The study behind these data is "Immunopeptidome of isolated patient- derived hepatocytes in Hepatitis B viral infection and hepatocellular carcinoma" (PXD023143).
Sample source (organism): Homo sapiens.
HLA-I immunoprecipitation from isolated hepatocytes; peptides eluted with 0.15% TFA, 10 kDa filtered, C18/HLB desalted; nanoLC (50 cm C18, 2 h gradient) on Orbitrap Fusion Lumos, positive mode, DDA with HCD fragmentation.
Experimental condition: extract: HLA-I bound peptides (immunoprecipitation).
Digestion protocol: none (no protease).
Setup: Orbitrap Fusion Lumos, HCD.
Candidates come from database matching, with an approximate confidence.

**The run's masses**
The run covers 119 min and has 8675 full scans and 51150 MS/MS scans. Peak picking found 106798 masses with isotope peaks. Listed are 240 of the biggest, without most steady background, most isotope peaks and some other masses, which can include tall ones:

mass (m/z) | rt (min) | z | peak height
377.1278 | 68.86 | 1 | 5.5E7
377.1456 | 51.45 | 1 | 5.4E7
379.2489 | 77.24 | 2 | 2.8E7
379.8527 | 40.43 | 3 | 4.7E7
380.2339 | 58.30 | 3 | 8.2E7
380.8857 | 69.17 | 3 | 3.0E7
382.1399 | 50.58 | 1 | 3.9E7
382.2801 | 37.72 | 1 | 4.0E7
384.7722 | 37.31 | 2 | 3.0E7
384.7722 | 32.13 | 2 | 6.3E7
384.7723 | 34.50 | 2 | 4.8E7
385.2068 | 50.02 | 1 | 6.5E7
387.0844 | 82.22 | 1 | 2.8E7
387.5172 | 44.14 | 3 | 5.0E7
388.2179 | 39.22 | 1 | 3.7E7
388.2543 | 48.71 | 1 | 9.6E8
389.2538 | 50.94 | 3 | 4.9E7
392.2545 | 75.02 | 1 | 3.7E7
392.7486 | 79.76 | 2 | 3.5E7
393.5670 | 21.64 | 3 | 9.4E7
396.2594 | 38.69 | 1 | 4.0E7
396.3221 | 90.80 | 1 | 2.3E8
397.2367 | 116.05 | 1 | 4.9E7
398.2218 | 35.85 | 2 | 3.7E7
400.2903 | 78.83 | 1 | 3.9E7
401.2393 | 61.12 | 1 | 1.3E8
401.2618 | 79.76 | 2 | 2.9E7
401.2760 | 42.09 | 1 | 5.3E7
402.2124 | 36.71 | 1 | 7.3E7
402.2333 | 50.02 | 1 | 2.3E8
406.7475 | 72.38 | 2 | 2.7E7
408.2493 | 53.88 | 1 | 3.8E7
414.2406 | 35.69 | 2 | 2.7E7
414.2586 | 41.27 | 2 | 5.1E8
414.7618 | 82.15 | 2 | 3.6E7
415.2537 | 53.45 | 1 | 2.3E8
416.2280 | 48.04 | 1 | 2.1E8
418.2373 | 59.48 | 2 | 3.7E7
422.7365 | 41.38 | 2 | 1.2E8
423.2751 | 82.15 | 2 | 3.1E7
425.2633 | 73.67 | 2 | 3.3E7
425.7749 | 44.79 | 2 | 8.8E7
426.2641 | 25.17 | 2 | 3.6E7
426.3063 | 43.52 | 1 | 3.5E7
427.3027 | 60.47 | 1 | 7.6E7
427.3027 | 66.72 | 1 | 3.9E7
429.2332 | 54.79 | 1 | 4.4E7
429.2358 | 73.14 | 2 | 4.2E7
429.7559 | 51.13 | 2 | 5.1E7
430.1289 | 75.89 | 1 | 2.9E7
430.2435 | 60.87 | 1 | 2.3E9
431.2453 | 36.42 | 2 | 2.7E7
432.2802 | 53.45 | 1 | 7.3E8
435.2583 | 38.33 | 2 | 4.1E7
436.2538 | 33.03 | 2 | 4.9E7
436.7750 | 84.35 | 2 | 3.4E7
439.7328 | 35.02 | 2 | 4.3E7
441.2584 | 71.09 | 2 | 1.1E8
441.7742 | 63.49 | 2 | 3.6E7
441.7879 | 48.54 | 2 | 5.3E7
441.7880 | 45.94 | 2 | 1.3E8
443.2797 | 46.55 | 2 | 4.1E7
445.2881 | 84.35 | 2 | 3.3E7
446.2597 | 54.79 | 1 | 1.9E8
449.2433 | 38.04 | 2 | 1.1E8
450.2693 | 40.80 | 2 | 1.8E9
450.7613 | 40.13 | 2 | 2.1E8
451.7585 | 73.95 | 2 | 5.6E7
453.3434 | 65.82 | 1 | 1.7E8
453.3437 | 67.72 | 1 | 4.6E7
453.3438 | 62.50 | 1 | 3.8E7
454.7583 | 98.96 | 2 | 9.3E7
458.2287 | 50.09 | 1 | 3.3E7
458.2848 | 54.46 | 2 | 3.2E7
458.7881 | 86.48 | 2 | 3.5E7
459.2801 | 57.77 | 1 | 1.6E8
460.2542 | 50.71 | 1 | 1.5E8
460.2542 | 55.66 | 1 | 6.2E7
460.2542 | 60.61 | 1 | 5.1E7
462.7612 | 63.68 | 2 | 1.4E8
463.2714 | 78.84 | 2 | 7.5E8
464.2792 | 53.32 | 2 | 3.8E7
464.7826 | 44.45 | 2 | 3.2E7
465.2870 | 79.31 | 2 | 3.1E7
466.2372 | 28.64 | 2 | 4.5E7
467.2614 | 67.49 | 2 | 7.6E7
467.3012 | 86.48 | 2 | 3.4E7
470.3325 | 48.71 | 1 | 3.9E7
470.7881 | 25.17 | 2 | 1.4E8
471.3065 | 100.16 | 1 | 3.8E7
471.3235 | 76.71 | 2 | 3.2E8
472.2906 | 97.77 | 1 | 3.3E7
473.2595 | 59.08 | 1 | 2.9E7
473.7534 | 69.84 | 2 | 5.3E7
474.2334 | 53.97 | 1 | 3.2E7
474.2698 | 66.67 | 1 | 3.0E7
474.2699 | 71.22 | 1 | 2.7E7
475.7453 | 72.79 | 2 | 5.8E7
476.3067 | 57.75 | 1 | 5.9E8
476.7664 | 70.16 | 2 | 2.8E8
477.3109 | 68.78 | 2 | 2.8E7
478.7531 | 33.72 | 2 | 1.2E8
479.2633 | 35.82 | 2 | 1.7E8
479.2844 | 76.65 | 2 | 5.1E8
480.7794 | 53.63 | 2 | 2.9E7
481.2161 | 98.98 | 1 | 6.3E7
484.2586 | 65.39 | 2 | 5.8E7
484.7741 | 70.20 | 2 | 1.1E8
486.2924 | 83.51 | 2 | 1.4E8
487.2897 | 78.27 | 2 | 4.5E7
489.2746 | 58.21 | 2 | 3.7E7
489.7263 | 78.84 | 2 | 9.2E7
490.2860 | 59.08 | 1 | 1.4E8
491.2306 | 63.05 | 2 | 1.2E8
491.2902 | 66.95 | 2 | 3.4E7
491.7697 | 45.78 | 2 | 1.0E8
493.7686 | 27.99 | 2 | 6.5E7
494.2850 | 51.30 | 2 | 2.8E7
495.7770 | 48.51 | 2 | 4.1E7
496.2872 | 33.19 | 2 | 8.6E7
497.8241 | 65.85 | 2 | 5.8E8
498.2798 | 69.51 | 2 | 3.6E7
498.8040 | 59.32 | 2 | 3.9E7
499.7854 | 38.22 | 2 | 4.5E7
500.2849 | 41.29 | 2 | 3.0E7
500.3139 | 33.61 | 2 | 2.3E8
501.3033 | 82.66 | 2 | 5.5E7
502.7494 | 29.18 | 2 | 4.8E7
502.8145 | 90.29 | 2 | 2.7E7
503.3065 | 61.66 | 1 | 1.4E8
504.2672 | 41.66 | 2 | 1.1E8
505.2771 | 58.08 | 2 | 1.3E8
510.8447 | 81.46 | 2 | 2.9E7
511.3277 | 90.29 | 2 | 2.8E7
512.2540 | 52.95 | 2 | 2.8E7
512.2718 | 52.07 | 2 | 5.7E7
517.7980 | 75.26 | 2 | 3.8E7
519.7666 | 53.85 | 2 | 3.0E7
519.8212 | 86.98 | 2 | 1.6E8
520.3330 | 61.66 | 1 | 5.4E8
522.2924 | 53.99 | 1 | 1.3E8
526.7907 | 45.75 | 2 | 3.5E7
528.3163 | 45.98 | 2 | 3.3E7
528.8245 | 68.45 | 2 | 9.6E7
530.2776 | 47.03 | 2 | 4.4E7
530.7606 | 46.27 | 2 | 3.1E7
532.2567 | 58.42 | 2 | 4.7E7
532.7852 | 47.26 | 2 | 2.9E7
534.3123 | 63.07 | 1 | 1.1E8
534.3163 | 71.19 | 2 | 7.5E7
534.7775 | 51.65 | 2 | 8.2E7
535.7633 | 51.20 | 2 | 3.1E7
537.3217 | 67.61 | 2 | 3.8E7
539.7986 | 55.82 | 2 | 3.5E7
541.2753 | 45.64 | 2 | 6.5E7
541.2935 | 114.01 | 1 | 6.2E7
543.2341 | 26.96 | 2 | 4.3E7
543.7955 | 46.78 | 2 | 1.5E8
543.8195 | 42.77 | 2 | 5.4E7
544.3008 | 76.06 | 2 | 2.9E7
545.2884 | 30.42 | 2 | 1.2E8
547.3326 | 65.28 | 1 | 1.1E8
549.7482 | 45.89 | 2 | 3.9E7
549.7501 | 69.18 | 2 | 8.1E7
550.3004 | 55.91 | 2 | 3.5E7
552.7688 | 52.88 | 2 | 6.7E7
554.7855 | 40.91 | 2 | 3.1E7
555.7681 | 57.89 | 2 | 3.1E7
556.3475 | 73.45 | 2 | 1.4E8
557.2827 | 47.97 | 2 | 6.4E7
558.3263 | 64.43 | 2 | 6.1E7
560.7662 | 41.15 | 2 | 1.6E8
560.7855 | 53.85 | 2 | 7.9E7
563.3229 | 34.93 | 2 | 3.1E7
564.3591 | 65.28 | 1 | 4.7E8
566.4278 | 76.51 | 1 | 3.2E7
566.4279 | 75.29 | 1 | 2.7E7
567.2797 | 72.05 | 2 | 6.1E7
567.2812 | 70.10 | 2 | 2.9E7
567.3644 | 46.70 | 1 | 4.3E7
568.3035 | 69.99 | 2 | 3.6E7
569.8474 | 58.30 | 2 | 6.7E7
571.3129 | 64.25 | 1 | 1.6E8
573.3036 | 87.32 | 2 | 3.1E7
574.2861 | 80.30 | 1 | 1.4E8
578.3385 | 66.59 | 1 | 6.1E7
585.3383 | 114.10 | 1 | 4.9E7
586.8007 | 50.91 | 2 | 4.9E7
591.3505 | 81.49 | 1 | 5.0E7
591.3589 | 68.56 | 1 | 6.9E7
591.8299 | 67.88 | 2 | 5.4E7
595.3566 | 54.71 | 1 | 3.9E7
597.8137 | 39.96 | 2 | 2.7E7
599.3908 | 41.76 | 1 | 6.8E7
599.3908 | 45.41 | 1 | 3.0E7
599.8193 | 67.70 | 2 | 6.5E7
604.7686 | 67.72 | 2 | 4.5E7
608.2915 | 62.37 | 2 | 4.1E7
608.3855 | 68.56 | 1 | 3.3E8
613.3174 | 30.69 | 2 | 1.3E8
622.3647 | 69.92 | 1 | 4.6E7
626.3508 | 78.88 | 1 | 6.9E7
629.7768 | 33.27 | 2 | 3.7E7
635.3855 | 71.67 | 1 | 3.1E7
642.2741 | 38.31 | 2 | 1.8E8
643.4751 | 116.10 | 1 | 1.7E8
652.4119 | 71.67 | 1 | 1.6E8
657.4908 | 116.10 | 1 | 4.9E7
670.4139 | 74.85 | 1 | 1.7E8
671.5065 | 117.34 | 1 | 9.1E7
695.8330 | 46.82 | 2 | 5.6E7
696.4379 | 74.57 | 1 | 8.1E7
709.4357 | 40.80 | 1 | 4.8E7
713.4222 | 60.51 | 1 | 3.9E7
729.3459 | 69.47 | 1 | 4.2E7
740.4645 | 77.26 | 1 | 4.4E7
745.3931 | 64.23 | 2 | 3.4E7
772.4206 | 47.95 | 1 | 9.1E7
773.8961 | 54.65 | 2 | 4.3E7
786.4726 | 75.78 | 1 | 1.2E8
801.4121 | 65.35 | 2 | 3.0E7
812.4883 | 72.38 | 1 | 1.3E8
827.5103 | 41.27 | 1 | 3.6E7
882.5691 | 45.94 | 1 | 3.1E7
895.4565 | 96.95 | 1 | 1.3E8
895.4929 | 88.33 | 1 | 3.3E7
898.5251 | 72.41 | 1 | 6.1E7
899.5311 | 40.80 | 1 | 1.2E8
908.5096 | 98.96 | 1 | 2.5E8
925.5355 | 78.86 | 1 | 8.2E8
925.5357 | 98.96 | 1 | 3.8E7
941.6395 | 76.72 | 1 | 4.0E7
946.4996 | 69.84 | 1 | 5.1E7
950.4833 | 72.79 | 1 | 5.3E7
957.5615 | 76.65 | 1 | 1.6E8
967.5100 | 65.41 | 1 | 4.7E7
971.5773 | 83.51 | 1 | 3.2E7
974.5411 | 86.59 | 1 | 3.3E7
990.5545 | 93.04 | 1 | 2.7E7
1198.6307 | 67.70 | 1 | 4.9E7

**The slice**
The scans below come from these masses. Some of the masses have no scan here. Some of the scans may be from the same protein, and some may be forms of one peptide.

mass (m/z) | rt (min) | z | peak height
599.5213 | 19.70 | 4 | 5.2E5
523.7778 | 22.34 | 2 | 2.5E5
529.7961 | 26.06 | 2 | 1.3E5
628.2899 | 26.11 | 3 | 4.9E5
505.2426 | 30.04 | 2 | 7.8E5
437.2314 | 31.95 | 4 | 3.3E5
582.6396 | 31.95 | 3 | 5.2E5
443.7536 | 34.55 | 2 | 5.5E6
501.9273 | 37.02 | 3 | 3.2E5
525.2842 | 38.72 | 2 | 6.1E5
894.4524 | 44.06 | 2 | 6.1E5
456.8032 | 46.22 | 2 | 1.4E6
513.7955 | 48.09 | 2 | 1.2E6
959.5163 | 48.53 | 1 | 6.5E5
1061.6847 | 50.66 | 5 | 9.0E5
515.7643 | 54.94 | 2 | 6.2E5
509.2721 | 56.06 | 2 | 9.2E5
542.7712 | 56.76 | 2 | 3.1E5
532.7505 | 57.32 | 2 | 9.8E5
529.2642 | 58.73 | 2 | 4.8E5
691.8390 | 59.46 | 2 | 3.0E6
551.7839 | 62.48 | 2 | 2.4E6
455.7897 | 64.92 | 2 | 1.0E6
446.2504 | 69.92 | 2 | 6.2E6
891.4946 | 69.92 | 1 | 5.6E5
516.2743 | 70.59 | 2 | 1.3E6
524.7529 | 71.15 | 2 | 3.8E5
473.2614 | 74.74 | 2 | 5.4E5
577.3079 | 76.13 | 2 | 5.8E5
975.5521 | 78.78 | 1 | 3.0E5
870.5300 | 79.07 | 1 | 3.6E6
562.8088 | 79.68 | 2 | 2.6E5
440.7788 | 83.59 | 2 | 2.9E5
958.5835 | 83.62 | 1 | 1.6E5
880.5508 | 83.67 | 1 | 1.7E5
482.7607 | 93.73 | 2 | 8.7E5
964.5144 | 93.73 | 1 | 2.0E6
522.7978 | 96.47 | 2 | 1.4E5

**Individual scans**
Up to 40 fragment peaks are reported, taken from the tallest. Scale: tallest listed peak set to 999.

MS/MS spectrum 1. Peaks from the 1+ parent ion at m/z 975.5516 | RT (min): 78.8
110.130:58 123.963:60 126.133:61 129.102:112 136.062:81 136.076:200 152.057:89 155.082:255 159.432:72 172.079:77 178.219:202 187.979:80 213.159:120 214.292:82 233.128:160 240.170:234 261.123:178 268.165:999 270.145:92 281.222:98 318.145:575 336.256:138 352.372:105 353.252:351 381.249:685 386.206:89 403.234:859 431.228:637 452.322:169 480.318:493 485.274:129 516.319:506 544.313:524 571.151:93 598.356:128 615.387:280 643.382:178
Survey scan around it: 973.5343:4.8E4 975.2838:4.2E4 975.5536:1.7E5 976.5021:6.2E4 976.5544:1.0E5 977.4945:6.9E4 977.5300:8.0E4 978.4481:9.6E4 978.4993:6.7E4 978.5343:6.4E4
Match: YPGIIVSNI
ID confidence: very likely, 95%
Peak assignments: 136.076 = imm(Y) | 233.128 = a2 | 261.123 = b2 | 268.165 = int PGI | 318.145 = b3 | 381.249 = int PGII | 403.234 = a4 | 431.228 = b4 | 480.318 = int PGIIV | 516.319 = a5 | 544.313 = b5 | 615.387 = a6 | 643.382 = b6

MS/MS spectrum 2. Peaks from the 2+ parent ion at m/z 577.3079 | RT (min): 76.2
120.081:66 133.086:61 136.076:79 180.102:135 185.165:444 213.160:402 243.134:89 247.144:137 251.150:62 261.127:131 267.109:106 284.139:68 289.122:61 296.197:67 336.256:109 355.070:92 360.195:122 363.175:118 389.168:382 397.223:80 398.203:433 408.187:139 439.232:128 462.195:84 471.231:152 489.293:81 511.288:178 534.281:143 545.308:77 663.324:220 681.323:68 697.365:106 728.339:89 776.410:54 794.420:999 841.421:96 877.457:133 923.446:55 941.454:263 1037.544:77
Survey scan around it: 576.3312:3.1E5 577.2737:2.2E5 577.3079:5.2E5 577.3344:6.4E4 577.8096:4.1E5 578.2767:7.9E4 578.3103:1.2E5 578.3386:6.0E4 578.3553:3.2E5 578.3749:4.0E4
Match: VLM(ox)PWIHEL
ID confidence: near certain, 99%
Peak assignments: 185.165 = a2 | 213.160 = b2 | 243.134 = y2-H2O | 247.144 = y4-H2O 2+ | 251.150 = int IH | 261.127 = int LM(ox) | 267.109 = int HE | 284.139 = int PW | 296.197 = b3-CH4SO | 360.195 = b3 | 397.223 = int PWI | 398.203 = y3 | 439.232 = y7-CH4SO 2+ | 471.231 = y7 2+ | 511.288 = y4 | 534.281 = int PWIH | 545.308 = parent-CH4SO 2+ | 663.324 = int PWIHE | 697.365 = y5 | 776.410 = y6-H2O | 794.420 = y6 | 877.457 = y7-CH4SO | 923.446 = y7-H2O | 941.454 = y7

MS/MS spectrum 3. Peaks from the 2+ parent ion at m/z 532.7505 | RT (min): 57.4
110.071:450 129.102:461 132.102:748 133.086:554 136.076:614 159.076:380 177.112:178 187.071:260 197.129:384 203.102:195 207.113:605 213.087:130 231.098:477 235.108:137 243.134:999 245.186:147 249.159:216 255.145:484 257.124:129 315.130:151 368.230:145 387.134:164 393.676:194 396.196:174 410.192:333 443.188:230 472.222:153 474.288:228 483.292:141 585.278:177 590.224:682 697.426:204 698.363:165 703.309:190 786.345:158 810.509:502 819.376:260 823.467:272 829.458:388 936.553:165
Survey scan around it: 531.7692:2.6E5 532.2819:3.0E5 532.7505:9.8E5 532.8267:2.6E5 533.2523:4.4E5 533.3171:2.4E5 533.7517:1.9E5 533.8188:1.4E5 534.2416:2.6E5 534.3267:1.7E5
Match: DAQQM(ox)ITEI
ID confidence: near certain, 99%
Peak assignments: 132.102 = y1 | 159.076 = a2 | 187.071 = b2 | 243.134 = y2-H2O | 315.130 = b3 | 443.188 = b4 | 590.224 = b5 | 703.309 = b6 | 786.345 = b7-H2O
Likely interfering peptide: KLDQVIIHV [z=2] - 255.145 = y2 | 368.230 = y3 | 697.426 = b6 | 810.509 = b7 | 823.467 = y7 | 936.553 = y8

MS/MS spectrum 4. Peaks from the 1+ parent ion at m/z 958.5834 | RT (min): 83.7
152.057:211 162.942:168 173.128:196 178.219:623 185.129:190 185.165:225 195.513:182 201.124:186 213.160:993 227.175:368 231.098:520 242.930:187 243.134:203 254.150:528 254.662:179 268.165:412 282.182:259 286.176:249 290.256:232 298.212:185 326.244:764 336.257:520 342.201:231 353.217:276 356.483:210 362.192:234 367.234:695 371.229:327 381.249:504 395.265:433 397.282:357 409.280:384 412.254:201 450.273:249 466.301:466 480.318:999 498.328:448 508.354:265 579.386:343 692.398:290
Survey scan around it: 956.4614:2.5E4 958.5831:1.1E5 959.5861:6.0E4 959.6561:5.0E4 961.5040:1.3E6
Match: VLLATVTEL
ID confidence: near certain, 99%
Peak assignments: 185.165 = a2 | 213.160 = b2 | 243.134 = y2-H2O | 268.165 = int LAT-H2O | 286.176 = int LAT | 298.212 = int LLA | 326.244 = b3 | 362.192 = y3 | 397.282 = b4 | 480.318 = b5-H2O | 498.328 = b5 | 579.386 = b6-H2O

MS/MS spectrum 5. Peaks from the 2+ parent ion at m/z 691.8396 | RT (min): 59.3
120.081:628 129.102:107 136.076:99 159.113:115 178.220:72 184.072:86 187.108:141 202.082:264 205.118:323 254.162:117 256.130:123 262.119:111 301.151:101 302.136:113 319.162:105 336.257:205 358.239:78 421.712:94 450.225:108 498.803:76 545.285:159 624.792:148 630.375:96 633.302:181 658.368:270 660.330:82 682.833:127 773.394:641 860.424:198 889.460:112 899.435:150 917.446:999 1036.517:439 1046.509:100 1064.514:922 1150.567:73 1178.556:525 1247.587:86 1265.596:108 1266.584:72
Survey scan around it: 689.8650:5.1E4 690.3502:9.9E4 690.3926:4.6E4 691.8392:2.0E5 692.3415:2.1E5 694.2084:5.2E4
Match: RPYGALDSGFNSV
ID confidence: near certain, 99%
Peak assignments: 120.081 = imm(F) | 136.076 = imm(Y) | 184.072 = int NS-H2O | 187.108 = y2-H2O | 202.082 = int NS | 205.118 = y2 | 254.162 = b2 | 262.119 = int FN | 301.151 = y3-H2O | 302.136 = y3-NH3 | 319.162 = y3 | 421.712 = b8-H2O 2+ | 450.225 = b9-H2O 2+ | 545.285 = b5 | 624.792 = b12-NH3 2+ | 630.375 = a6 | 633.302 = b12 2+ | 658.368 = b6 | 682.833 = parent-H2O 2+ | 773.394 = b7 | 860.424 = b8 | 899.435 = b9-H2O | 917.446 = b9 | 1036.517 = a10 | 1046.509 = b10-H2O | 1064.514 = b10 | 1150.567 = a11 | 1178.556 = b11 | 1247.587 = b12-H2O | 1265.596 = b12

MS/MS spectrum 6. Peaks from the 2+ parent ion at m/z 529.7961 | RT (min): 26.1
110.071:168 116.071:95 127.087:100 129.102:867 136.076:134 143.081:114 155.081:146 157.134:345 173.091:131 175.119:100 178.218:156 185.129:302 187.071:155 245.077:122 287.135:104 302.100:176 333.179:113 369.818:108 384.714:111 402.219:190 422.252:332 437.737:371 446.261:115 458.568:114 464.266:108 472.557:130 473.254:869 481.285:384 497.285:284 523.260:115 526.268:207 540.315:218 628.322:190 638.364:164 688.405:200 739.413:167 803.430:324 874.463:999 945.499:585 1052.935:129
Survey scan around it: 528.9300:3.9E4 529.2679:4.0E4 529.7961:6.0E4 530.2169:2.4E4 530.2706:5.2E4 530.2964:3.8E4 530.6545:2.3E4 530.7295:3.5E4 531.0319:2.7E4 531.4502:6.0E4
Match: IAADNKLADK
ID confidence: very likely, 95%
Peak assignments: 129.102 = y1-H2O | 143.081 = int AA | 157.134 = a2 | 185.129 = b2 | 187.071 = int AD | 333.179 = y3 | 402.219 = y7 2+ | 437.737 = y8 2+ | 446.261 = y4 | 473.254 = y9 2+ | 688.405 = y6 | 803.430 = y7 | 874.463 = y8 | 945.499 = y9

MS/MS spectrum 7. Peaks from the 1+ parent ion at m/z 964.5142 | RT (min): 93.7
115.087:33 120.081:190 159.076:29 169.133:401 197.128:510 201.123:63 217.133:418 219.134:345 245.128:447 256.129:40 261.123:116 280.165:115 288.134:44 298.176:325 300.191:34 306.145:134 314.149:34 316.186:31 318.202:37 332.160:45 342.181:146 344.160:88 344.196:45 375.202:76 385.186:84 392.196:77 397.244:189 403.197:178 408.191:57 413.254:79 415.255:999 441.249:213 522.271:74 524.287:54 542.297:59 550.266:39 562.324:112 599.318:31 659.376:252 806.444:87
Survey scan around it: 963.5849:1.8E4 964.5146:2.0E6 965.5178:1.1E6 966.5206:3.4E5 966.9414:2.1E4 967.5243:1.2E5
Match: SAFPFPVTV
ID confidence: near certain, 99%
Peak assignments: 120.081 = imm(F) | 159.076 = b2 | 169.133 = int PV-CO | 197.128 = int PV | 201.123 = y2-H2O | 217.133 = int FP-CO | 219.134 = y2 | 245.128 = int FP | 280.165 = int PVT-H2O | 298.176 = int PVT | 300.191 = y3-H2O | 306.145 = b3 | 318.202 = y3 | 342.181 = int PFP | 344.196 = int FPV | 375.202 = a4 | 385.186 = b4-H2O | 392.196 = int FPF | 397.244 = y4-H2O | 403.197 = b4 | 415.255 = y4 | 441.249 = int PFPV | 522.271 = a5 | 542.297 = int PFPVT | 550.266 = b5 | 562.324 = y5 | 659.376 = y6 | 806.444 = y7

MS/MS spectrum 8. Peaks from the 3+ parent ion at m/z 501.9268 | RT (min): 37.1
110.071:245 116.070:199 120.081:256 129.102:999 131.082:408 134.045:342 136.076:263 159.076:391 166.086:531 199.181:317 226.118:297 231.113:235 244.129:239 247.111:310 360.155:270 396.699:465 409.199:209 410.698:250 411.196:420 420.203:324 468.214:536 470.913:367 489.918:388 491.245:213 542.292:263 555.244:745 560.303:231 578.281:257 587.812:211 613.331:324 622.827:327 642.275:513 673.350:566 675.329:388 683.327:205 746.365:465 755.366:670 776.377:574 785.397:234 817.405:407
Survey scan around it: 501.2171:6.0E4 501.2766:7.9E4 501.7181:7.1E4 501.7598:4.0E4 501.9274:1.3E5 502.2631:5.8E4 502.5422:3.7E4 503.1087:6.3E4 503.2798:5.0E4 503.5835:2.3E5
Match: GTTADKIAADNKLAD
ID confidence: near certain, 99%
Peak assignments: 131.082 = a2 | 134.045 = y1 | 159.076 = b2 | 542.292 = y5-H2O | 560.303 = y5 | 622.827 = y12 2+ | 673.350 = y13 2+ | 675.329 = y6 | 746.365 = y7 | 817.405 = y8

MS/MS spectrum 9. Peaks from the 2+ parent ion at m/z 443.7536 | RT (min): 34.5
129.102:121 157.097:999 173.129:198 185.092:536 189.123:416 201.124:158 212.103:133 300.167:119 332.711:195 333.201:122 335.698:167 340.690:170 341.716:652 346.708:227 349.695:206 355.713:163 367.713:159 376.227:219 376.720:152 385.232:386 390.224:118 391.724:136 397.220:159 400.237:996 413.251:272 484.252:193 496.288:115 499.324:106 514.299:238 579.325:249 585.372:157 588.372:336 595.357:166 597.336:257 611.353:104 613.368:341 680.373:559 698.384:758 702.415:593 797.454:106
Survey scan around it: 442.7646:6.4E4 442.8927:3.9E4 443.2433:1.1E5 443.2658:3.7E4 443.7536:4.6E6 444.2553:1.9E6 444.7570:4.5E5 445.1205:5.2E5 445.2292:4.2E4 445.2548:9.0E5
Match: SPNGKLTVA
ID confidence: near certain, 99%
Peak assignments: 157.097 = a2 | 173.129 = int TV-CO | 185.092 = b2 | 189.123 = y2 | 201.124 = int TV | 212.103 = int PN | 300.167 = int NGK | 340.690 = b7-H2O 2+ | 349.695 = b7 2+ | 390.224 = b8-H2O 2+ | 391.724 = y8-NH3 2+ | 397.220 = int PNGK | 400.237 = y8 2+ | 413.251 = int NGKL | 484.252 = b5 | 579.325 = b6-H2O | 588.372 = y6 | 597.336 = b6 | 611.353 = int PNGKLT | 680.373 = b7-H2O | 698.384 = b7 | 702.415 = y7 | 797.454 = b8

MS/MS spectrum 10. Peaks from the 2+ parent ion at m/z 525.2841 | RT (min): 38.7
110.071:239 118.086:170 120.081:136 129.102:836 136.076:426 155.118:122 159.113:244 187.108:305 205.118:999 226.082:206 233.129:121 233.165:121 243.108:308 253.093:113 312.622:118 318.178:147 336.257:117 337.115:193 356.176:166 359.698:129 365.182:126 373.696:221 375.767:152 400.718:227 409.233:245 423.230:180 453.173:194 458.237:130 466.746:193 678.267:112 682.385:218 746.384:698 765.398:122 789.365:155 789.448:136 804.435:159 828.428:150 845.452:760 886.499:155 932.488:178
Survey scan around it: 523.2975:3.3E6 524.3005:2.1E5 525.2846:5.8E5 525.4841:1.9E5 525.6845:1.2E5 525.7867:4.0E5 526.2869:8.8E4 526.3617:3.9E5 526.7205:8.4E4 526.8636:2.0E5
Match: YPKQTQVSV
ID confidence: near certain, 99%
Peak assignments: 118.086 = y1 | 136.076 = imm(Y) | 187.108 = y2-H2O | 205.118 = y2 | 233.129 = a2 | 365.182 = b6-NH3 2+ | 373.696 = b6 2+ | 423.230 = b7 2+ | 458.237 = b8-NH3 2+ | 466.746 = b8 2+ | 682.385 = int PKQTQV | 746.384 = b6 | 789.448 = y7 | 828.428 = b7-NH3 | 845.452 = b7 | 886.499 = y8 | 932.488 = b8

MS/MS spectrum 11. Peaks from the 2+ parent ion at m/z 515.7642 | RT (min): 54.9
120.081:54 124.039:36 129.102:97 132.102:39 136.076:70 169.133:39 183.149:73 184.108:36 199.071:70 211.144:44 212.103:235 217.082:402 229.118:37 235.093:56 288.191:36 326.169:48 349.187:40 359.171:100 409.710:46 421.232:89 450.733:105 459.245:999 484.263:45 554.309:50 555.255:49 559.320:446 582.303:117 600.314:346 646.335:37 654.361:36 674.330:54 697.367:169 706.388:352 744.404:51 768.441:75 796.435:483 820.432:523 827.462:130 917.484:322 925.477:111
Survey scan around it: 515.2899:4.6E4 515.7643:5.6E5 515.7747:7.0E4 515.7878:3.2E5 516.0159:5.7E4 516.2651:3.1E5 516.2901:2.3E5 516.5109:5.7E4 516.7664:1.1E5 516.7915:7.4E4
Match: KLWGDPVES
ID confidence: near certain, 99%
Peak assignments: 217.082 = y2-H2O | 235.093 = y2 | 326.169 = int PVE | 349.187 = b6 2+ | 582.303 = b5-H2O | 600.314 = b5 | 697.367 = b6 | 768.441 = a7 | 796.435 = b7 | 925.477 = b8

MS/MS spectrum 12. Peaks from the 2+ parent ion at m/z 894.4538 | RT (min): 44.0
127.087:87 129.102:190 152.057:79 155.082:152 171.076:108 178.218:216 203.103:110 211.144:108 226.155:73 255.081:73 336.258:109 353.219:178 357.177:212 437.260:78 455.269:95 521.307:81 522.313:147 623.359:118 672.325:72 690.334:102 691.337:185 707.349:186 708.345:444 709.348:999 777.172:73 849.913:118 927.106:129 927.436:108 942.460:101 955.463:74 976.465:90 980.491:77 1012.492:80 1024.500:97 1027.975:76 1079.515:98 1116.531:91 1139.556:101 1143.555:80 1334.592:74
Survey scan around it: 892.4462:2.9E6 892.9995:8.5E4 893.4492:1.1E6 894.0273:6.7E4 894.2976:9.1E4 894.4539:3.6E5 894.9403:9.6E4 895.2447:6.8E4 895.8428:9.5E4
Match: no peptide assigned

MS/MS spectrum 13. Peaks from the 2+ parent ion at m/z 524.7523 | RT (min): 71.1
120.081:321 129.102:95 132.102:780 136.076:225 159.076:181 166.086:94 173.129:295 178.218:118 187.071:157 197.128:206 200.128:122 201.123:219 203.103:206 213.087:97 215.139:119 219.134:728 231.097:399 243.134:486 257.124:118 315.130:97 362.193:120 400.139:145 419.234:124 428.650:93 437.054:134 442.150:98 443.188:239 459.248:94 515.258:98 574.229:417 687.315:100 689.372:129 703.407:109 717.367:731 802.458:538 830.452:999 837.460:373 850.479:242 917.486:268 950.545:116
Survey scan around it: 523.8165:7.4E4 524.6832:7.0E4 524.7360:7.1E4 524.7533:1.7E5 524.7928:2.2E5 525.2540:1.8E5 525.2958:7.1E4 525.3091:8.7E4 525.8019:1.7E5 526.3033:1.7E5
Compared with scan 3, this peptide measures about 16.00 Da lighter. The peaks in common include that scan's b2, b3, b4 and y1. Moved by the same mass: scan 3's b5 to 574.229, b6 to 687.315.
Match: DAQQMITEI
ID confidence: near certain, 99%
Peak assignments: 132.102 = y1 | 159.076 = a2 | 187.071 = b2 | 243.134 = y2-H2O | 315.130 = b3 | 362.193 = y3 | 443.188 = b4 | 574.229 = b5 | 687.315 = b6

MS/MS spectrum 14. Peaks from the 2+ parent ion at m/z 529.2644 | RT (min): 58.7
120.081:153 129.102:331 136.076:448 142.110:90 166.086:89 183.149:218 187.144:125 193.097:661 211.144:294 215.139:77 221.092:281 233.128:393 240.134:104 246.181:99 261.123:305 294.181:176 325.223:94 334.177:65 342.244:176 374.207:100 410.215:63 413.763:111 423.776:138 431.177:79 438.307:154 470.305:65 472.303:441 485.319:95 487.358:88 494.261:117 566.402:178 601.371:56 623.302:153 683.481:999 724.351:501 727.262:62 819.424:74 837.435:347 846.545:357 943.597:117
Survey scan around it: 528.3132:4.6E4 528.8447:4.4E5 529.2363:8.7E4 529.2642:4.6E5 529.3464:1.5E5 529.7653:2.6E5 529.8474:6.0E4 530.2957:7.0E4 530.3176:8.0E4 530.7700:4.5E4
Match: GYLTEAEKF
ID confidence: near certain, 99%
Peak assignments: 120.081 = imm(F) | 136.076 = imm(Y) | 166.086 = y1 | 193.097 = a2 | 221.092 = b2 | 294.181 = y2 | 334.177 = b3 | 410.215 = y7-H2O 2+ | 431.177 = int TEAE | 494.261 = y4 | 623.302 = y5 | 724.351 = y6 | 819.424 = y7-H2O | 837.435 = y7
Likely interfering peptide: LPYPVKIKV [z=2] - 211.144 = b2 | 246.181 = y2 | 374.207 = b3 | 487.358 = y4 | 683.481 = y6 | 846.545 = y7 | 943.597 = y8

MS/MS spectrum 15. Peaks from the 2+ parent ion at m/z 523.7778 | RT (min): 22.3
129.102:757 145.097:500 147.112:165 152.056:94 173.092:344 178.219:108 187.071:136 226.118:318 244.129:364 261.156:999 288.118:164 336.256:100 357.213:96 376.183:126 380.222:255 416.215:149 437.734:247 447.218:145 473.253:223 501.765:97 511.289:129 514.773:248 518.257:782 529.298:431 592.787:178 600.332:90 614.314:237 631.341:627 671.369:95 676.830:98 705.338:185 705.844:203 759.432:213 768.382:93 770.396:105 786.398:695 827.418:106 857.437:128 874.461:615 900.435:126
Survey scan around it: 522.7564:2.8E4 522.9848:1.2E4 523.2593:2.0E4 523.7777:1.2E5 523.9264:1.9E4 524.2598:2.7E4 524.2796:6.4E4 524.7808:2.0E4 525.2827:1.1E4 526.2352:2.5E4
Match: TADKIAADNK
ID confidence: near certain, 99%
Peak assignments: 129.102 = y1-H2O | 145.097 = a2 | 147.112 = y1 | 173.092 = b2 | 187.071 = int AD | 244.129 = y2-NH3 | 261.156 = y2 | 288.118 = b3 | 357.213 = int DKI | 376.183 = y3 | 380.222 = y7 2+ | 416.215 = b4 | 437.734 = y8 2+ | 447.218 = y4 | 473.253 = y9 2+ | 511.289 = b5-H2O | 514.773 = parent-H2O 2+ | 518.257 = y5 | 529.298 = b5 | 600.332 = b6 | 614.314 = y6-NH3 | 631.341 = y6 | 671.369 = b7 | 759.432 = y7 | 768.382 = b8-H2O | 786.398 = b8 | 857.437 = y8-NH3 | 874.461 = y8 | 900.435 = b9

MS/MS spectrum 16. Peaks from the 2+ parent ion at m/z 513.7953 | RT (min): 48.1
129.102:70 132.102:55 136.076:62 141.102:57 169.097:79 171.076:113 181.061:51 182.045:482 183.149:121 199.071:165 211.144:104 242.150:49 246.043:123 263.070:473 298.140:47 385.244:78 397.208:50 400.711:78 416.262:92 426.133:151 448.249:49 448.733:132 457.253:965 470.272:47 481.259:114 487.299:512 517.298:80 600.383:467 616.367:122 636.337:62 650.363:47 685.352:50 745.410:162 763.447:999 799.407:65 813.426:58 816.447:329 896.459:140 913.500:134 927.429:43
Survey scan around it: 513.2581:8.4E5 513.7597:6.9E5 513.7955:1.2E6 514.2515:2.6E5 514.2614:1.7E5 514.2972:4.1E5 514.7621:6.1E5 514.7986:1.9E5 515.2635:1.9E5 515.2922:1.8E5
Match: LPAEVKEQI
ID confidence: near certain, 99%
Peak assignments: 132.102 = y1 | 183.149 = a2 | 211.144 = b2 | 242.150 = y2-H2O | 298.140 = int PAE | 397.208 = int PAEV | 448.249 = b8 2+ | 457.253 = y8 2+ | 517.298 = y4 | 616.367 = y5 | 745.410 = y6 | 816.447 = y7 | 913.500 = y8

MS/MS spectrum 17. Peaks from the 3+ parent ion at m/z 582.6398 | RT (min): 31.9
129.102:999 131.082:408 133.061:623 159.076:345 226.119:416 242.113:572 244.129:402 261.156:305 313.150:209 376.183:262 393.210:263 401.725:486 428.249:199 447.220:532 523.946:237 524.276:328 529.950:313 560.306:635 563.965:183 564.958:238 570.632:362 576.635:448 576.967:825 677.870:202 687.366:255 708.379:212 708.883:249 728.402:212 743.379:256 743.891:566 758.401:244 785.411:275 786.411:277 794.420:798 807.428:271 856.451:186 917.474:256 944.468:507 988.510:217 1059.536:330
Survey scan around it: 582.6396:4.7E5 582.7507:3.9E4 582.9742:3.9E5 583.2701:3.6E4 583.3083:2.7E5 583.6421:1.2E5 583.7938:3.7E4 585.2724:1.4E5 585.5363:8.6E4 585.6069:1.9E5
Compared with scan 8, this peptide measures about 242.14 Da heavier. The peaks in common include that scan's b2. Moved by the same mass, divided by the ion's charge: scan 8's y1 to 376.183 (y3 here), y6 to 917.474 (y8 here), y7 to 988.510 (y9 here), y8 to 1059.536 (y10 here), y12 2+ to 743.891 (y14 2+ here).
Match: GTTADKIAADNKLADKN
ID confidence: near certain, 99%
Peak assignments: 131.082 = y2 2+ | 133.061 = y1 | 159.076 = b2 | 242.113 = b3-H2O | 244.129 = y2-NH3 | 261.156 = y2 | 313.150 = b4-H2O | 376.183 = y3 | 393.210 = y7-NH3 2+ | 401.725 = y7 2+ | 428.249 = int ADKI | 447.220 = y4 | 529.950 = y15 3+ | 560.306 = y5 | 576.635 = parent-H2O 3+ | 576.967 = parent-NH3 3+ | 687.366 = b7 | 708.379 = y13 2+ | 708.883 = y13 2+ isotope | 743.379 = b15 2+ | 743.891 = y14 2+ | 758.401 = b8 | 785.411 = y7-NH3 | 786.411 = y7-NH3 isotope | 794.420 = y15 2+ | 807.428 = b16 2+ | 917.474 = y8 | 944.468 = b10 | 988.510 = y9 | 1059.536 = y10

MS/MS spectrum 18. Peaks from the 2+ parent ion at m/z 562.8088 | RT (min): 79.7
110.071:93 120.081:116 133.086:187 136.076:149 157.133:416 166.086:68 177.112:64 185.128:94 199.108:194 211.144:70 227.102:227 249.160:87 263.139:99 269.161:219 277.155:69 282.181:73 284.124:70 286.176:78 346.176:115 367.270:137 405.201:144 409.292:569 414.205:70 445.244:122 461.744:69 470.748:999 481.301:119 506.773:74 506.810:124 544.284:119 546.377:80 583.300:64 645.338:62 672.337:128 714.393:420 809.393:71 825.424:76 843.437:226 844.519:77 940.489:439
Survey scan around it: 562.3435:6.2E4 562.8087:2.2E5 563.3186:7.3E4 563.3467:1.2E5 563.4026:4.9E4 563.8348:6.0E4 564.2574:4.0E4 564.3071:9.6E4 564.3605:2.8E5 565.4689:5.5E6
Match: ALPEGLFQHL
ID confidence: near certain, 99%
Peak assignments: 110.071 = imm(H) | 120.081 = imm(F) | 157.133 = a2 | 185.128 = b2 | 199.108 = int PE-CO | 211.144 = int LP | 227.102 = int PE | 269.161 = y2 | 282.181 = b3 | 284.124 = int PEG | 461.744 = y8-H2O 2+ | 470.748 = y8 2+ | 544.284 = y4 | 672.337 = int PEGLFQ | 714.393 = y6 | 825.424 = y7-H2O | 843.437 = y7 | 940.489 = y8

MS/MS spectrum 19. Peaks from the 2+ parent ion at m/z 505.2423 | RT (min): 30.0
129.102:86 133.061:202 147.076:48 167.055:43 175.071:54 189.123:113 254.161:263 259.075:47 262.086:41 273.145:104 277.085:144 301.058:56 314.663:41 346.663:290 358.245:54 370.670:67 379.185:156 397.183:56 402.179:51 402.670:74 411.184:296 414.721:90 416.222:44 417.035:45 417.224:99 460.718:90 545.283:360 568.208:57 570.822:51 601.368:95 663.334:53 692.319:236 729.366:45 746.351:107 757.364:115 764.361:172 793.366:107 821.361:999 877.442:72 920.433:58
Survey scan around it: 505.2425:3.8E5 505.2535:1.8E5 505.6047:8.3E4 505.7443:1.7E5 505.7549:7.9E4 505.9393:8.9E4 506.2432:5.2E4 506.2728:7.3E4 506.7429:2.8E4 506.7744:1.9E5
Match: RPYQM(ox)EVA
ID confidence: near certain, 99%
Peak assignments: 189.123 = y2 | 254.161 = b2 | 259.075 = int M(ox)E-H2O | 273.145 = b4 2+ | 277.085 = int M(ox)E | 346.663 = b5 2+ | 402.179 = b6-H2O 2+ | 402.670 = b6-NH3 2+ | 411.184 = b6 2+ | 417.224 = b3 | 460.718 = b7 2+ | 545.283 = b4 | 568.208 = int YQM(ox)E | 692.319 = b5 | 757.364 = b6-CH4SO | 793.366 = a6 | 821.361 = b6 | 920.433 = b7

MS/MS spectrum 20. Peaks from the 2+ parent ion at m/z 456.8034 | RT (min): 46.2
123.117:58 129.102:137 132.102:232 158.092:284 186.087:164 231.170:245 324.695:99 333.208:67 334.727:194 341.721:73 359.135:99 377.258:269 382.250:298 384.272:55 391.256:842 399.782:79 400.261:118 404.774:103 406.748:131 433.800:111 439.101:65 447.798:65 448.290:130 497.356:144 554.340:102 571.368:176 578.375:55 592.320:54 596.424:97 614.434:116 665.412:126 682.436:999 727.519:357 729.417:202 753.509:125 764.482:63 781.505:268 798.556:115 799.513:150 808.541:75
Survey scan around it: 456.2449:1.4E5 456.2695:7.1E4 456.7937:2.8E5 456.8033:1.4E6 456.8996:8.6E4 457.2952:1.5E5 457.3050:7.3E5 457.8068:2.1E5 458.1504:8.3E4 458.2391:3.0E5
Match: NALRVKVI
ID confidence: near certain, 99%
Peak assignments: 132.102 = y1 | 158.092 = a2 | 186.087 = b2 | 231.170 = y2 | 333.208 = b6-NH3 2+ | 341.721 = b6 2+ | 382.250 = b7-H2O 2+ | 384.272 = int RVK | 391.256 = b7 2+ | 399.782 = y7 2+ | 447.798 = parent-H2O 2+ | 448.290 = parent-NH3 2+ | 497.356 = int LRVK | 554.340 = b5 | 614.434 = y5 | 665.412 = b6-NH3 | 682.436 = b6 | 727.519 = y6 | 753.509 = a7 | 764.482 = b7-NH3 | 781.505 = b7 | 798.556 = y7

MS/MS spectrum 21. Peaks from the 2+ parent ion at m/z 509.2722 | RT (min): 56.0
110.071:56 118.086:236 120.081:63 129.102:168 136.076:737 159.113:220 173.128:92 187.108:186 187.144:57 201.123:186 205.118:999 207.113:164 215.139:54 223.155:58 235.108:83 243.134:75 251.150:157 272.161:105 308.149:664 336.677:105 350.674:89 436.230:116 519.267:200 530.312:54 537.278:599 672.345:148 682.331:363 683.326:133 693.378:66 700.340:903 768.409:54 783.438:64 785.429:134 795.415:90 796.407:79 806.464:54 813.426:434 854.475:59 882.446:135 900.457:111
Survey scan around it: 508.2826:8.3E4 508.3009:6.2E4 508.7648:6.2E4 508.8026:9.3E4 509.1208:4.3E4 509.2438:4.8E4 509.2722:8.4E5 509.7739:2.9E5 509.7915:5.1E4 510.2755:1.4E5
Match: HLANTYISV
ID confidence: very likely, 90%
Peak assignments: 110.071 = imm(H) | 118.086 = y1 | 136.076 = imm(Y) | 173.128 = int IS-CO | 187.108 = y2-H2O | 201.123 = int IS | 205.118 = y2 | 223.155 = a2 | 251.150 = b2 | 350.674 = b6 2+ | 436.230 = b4 | 519.267 = b5-H2O | 537.278 = b5 | 672.345 = a6 | 682.331 = b6-H2O | 700.340 = b6 | 785.429 = a7 | 795.415 = b7-H2O | 813.426 = b7 | 882.446 = b8-H2O | 900.457 = b8

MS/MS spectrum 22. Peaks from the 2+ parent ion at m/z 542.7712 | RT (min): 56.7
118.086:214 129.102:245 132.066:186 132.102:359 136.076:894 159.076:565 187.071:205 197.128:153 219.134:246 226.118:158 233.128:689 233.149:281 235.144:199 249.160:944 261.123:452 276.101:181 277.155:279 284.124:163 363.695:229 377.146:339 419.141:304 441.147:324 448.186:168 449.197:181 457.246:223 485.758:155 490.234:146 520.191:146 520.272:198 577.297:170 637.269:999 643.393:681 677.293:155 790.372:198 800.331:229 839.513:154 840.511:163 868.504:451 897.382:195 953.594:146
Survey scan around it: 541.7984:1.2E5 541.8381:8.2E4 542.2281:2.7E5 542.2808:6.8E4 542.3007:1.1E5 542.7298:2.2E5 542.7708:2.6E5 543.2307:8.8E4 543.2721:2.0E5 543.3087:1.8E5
Match: LYSNVM(ox)QTL
ID confidence: near certain, 99%
Peak assignments: 132.102 = y1 | 136.076 = imm(Y) | 233.149 = y2 | 249.160 = a2 | 277.155 = b2 | 448.186 = int SNVM(ox) | 490.234 = y4-H2O | 577.297 = b5 | 790.372 = y7-H2O

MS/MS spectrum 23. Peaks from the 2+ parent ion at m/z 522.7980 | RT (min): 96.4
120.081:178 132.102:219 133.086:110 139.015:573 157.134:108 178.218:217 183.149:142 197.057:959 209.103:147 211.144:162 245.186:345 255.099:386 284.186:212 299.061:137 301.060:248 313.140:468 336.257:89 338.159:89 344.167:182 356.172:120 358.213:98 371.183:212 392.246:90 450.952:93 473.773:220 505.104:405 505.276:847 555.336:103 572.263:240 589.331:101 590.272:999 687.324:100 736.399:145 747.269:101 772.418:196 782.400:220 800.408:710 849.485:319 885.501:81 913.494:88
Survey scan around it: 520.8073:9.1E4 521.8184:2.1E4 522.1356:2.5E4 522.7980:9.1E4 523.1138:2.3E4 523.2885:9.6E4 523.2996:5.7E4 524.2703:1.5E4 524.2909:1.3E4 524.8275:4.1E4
Match: HAFSFPLLI
ID confidence: near certain, 99%
Peak assignments: 120.081 = imm(F) | 132.102 = y1 | 209.103 = b2 | 245.186 = y2 | 338.159 = b3-H2O | 344.167 = b6 2+ | 356.172 = b3 | 358.213 = int FPL | 572.263 = b5-H2O | 590.272 = b5 | 687.324 = b6 | 772.418 = a7 | 782.400 = b7-H2O | 800.408 = b7 | 885.501 = a8 | 913.494 = b8

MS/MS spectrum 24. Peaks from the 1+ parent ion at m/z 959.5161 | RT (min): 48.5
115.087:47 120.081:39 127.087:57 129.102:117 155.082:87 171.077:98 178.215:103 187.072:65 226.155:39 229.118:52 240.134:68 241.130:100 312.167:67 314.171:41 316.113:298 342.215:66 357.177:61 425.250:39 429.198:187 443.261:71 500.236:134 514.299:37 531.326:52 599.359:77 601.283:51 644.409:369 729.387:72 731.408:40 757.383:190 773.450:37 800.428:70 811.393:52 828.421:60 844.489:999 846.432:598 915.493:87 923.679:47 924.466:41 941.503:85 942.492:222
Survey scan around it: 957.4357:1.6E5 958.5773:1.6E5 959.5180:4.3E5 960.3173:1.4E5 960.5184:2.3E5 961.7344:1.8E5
Match: DAELATRAI
ID confidence: likely, 75%
Other contenders: DAELATRAL (long shot, 20%)
Peak assignments for the first candidate: 187.072 = b2 | 314.171 = int AEL | 316.113 = b3 | 429.198 = b4 | 443.261 = y4-NH3 | 500.236 = b5 | 514.299 = y5-NH3 | 531.326 = y5 | 601.283 = b6 | 644.409 = y6 | 729.387 = a7 | 757.383 = b7 | 773.450 = y7 | 800.428 = a8 | 811.393 = b8-NH3 | 828.421 = b8 | 844.489 = y8 | 941.503 = parent-H2O | 942.492 = parent-NH3

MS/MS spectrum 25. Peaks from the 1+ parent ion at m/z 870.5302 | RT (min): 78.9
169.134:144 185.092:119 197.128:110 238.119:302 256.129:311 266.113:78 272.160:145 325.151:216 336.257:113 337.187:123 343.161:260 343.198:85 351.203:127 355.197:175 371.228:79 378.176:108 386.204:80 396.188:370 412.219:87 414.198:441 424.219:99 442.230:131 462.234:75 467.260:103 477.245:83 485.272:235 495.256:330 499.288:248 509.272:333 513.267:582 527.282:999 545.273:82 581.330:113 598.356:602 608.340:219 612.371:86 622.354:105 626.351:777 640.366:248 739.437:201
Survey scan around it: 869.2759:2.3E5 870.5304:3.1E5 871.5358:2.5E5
Match: SPTGVALLL
ID confidence: toss-up, 45%
Other contenders: VPSASALII (long shot, 30%); VENVALLL (long shot, 15%)
Peak assignments for the first candidate: 185.092 = b2 | 238.119 = int PTG-H2O | 256.129 = int PTG | 325.151 = b4-H2O | 343.161 = b4 | 355.197 = int PTGV | 424.219 = b5-H2O | 442.230 = b5 | 485.272 = a6 | 495.256 = b6-H2O | 513.267 = b6 | 598.356 = a7 | 608.340 = b7-H2O | 626.351 = b7 | 739.437 = b8

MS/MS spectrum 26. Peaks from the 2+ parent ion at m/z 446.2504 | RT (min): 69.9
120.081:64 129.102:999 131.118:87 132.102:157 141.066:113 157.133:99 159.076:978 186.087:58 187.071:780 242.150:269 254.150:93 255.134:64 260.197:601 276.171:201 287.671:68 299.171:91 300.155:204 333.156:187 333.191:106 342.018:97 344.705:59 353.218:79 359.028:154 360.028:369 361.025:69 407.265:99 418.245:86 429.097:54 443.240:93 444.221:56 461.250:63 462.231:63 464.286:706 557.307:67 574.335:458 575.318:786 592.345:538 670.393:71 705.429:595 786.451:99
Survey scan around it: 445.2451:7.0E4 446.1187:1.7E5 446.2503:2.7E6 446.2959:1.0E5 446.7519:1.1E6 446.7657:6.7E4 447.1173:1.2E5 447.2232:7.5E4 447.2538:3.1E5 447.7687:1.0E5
Match: DALQGFKI
ID confidence: near certain, 99%
Peak assignments: 120.081 = imm(F) | 132.102 = y1 | 159.076 = a2 | 186.087 = int QG | 187.071 = b2 | 242.150 = int LQ | 260.197 = y2 | 276.171 = int FK | 299.171 = int LQG | 300.155 = b3 | 333.156 = int QGF | 333.191 = int GFK | 344.705 = y6-NH3 2+ | 353.218 = y6 2+ | 407.265 = y3 | 461.250 = int QGFK | 464.286 = y4 | 575.318 = y5-NH3 | 592.345 = y5 | 705.429 = y6

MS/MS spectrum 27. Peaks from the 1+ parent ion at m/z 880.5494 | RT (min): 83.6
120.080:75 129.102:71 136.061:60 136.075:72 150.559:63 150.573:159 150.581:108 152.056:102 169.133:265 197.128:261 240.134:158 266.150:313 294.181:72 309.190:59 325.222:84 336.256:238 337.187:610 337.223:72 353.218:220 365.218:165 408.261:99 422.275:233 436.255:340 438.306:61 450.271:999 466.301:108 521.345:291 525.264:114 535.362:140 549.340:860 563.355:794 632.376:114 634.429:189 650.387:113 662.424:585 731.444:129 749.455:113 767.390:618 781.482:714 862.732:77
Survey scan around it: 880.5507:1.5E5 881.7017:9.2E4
Match: VPPAALISI
ID confidence: near certain, 99%
Peak assignments: 169.133 = a2 | 197.128 = b2 | 240.134 = int PAA | 266.150 = int PPA | 294.181 = b3 | 337.187 = int PPAA | 337.223 = a4 | 353.218 = int PAAL | 365.218 = b4 | 408.261 = a5 | 436.255 = b5 | 450.271 = int PPAAL | 466.301 = int PAALI | 521.345 = a6 | 549.340 = b6 | 563.355 = int PPAALI | 634.429 = a7 | 662.424 = b7 | 731.444 = b8-H2O | 749.455 = b8 | 781.482 = y8

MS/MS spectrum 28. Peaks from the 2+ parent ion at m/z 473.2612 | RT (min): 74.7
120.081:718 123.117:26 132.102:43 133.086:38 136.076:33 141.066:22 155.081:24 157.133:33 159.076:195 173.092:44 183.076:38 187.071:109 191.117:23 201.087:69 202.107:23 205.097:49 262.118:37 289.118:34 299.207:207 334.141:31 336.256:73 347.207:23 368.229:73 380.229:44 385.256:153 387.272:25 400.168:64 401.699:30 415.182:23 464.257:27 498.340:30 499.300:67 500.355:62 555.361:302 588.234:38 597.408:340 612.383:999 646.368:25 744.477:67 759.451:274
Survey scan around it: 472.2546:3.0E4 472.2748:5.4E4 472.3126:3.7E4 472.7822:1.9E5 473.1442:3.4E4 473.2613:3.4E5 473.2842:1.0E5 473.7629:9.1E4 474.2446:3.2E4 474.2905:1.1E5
Match: DAFGGLPRL
ID confidence: near certain, 99%
Peak assignments: 120.081 = imm(F) | 132.102 = y1 | 159.076 = a2 | 187.071 = b2 | 205.097 = int FG | 262.118 = int FGG | 334.141 = b3 | 368.229 = y3-NH3 | 380.229 = y7 2+ | 385.256 = y3 | 464.257 = parent-H2O 2+ | 498.340 = y4 | 555.361 = y5 | 612.383 = y6 | 759.451 = y7
Likely interfering peptide: EAFPLRVI [z=2] - 201.087 = b2 | 387.272 = y3 | 500.355 = y4 | 597.408 = y5 | 744.477 = y6

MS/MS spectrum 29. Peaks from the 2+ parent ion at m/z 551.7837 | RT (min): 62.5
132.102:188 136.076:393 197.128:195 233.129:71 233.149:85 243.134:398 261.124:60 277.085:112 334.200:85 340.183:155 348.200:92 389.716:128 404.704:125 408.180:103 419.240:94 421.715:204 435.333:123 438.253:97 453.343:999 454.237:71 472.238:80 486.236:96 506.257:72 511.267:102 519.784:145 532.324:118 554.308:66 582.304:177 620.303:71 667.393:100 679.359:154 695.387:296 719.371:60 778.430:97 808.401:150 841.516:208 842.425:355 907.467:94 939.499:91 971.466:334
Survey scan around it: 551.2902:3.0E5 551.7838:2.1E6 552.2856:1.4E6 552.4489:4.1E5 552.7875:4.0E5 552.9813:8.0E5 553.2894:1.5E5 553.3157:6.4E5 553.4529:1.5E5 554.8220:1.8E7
Match: YPLHAIM(ox)EI
ID confidence: near certain, 99%
Peak assignments: 132.102 = y1 | 136.076 = imm(Y) | 233.129 = a2 | 243.134 = y2-H2O | 261.124 = b2 | 277.085 = int M(ox)E | 348.200 = b6 2+ | 408.180 = y3 | 419.240 = int PLHA | 421.715 = b7 2+ | 486.236 = b8 2+ | 511.267 = b4 | 519.784 = parent-CH4SO 2+ | 532.324 = int PLHAI | 554.308 = a5 | 582.304 = b5 | 667.393 = a6 | 679.359 = int PLHAIM(ox) | 695.387 = b6 | 778.430 = b7-CH4SO | 842.425 = b7 | 907.467 = b8-CH4SO | 939.499 = y8 | 971.466 = b8

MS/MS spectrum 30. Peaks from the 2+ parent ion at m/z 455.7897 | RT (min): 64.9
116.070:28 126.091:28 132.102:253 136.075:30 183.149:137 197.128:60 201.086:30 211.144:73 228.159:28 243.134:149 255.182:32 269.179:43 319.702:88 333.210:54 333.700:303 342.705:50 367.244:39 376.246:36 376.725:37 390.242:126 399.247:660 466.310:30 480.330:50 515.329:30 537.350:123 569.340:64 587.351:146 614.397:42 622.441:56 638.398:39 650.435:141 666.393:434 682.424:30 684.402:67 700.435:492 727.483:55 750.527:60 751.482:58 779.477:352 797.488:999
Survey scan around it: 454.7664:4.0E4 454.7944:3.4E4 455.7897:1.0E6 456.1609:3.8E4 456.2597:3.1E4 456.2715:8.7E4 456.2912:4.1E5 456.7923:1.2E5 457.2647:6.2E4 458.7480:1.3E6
Match: LPLRVAEI
ID confidence: likely, 80%
Other contenders: LPLRAVEL (long shot, 20%)
Peak assignments for the first candidate: 132.102 = y1 | 183.149 = a2 | 201.086 = int AE | 211.144 = b2 | 243.134 = y2-H2O | 367.244 = int PLR | 390.242 = b7 2+ | 399.247 = y7 2+ | 466.310 = int PLRV | 480.330 = b4 | 537.350 = int PLRVA | 569.340 = y5-H2O | 587.351 = y5 | 622.441 = a6 | 650.435 = b6 | 666.393 = int PLRVAE | 682.424 = y6-H2O | 700.435 = y6 | 751.482 = a7 | 779.477 = b7 | 797.488 = y7

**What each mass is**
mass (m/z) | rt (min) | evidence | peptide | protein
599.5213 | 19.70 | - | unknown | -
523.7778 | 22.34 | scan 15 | TADKIAADNK | spa of Staphylococcus aureus, a contaminant
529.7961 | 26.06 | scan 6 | IAADNKLADK | spa of Staphylococcus aureus, a contaminant
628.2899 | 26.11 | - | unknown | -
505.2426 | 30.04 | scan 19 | RPYQM(ox)EVA | IFIH1
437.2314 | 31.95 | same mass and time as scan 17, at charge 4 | GTTADKIAADNKLADKN | spa of Staphylococcus aureus, a contaminant
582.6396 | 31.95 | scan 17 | GTTADKIAADNKLADKN | spa of Staphylococcus aureus, a contaminant
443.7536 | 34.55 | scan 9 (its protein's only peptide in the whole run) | SPNGKLTVA | ANKRD17 (rests on one peptide)
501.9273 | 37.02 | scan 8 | GTTADKIAADNKLAD | spa of Staphylococcus aureus, a contaminant
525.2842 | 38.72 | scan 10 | YPKQTQVSV | GSN
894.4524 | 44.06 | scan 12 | unknown | -
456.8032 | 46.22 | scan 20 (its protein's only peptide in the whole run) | NALRVKVI | PLCB3 (rests on one peptide)
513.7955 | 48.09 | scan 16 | LPAEVKEQI | IFIH1
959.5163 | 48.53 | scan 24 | DAELATRAI (I or L uncertain) | CTNNB1 (or a close relative)
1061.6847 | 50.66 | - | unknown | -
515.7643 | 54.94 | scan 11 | KLWGDPVES | SHANK3
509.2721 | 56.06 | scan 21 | HLANTYISV | ADD3
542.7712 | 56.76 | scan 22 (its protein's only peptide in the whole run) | LYSNVM(ox)QTL | AOAH (rests on one peptide)
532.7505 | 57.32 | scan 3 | DAQQM(ox)ITEI | SHE
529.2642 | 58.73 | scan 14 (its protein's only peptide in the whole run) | GYLTEAEKF | SUMF1 (rests on one peptide)
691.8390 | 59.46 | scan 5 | RPYGALDSGFNSV | LRCH3
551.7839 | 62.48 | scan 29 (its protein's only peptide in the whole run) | YPLHAIM(ox)EI | WFS1 (rests on one peptide)
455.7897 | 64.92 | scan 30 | LPLRVAEI (uncertain) | LRCH3, if the peptide is right
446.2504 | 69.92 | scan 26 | DALQGFKI | SNRPA (or a close relative)
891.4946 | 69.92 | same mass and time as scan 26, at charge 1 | DALQGFKI | SNRPA (or a close relative)
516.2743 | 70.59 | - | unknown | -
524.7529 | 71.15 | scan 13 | DAQQMITEI | SHE
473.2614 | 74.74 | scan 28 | DAFGGLPRL | CPN2
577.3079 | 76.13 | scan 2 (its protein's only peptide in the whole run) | VLM(ox)PWIHEL | NLRP1 (rests on one peptide)
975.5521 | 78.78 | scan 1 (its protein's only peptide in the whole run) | YPGIIVSNI | DHRS7 (rests on one peptide)
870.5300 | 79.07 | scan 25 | SPTGVALLL (only a guess) | -
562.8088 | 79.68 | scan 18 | ALPEGLFQHL | CPN2
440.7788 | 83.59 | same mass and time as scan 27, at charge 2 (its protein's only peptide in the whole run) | VPPAALISI | TBL1XR1 (or a close relative) (rests on one peptide)
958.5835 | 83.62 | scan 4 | VLLATVTEL | SLC35E1
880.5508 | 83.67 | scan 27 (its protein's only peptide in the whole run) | VPPAALISI | TBL1XR1 (or a close relative) (rests on one peptide)
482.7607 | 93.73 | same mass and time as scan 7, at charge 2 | SAFPFPVTV | SLC35E1
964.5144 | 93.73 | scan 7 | SAFPFPVTV | SLC35E1
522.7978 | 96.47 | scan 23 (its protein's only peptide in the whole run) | HAFSFPLLI | TMC8 (rests on one peptide)

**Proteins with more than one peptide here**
- Scans 4 and 7: 2 peptides of Solute carrier family 35 member E1 (SLC35E1, Q96K37). These scans cover residues 53-61 and 176-184 of its 410 residues.
- Scans 6, 8, 15 and 17: 4 peptides of Immunoglobulin G-binding protein A (spa, P38507, Staphylococcus aureus), a common contaminant. These scans cover residues 431-447 of its 508 residues.
- Scans 16 and 19: 2 peptides of Interferon-induced helicase C domain-containing protein 1 (IFIH1, Q9BYX4). These scans cover residues 38-46 and 309-316 of its 1025 residues.
- Scans 18 and 28: 2 peptides of Carboxypeptidase N subunit 2 (CPN2, P22792). These scans cover residues 91-99 and 135-144 of its 545 residues.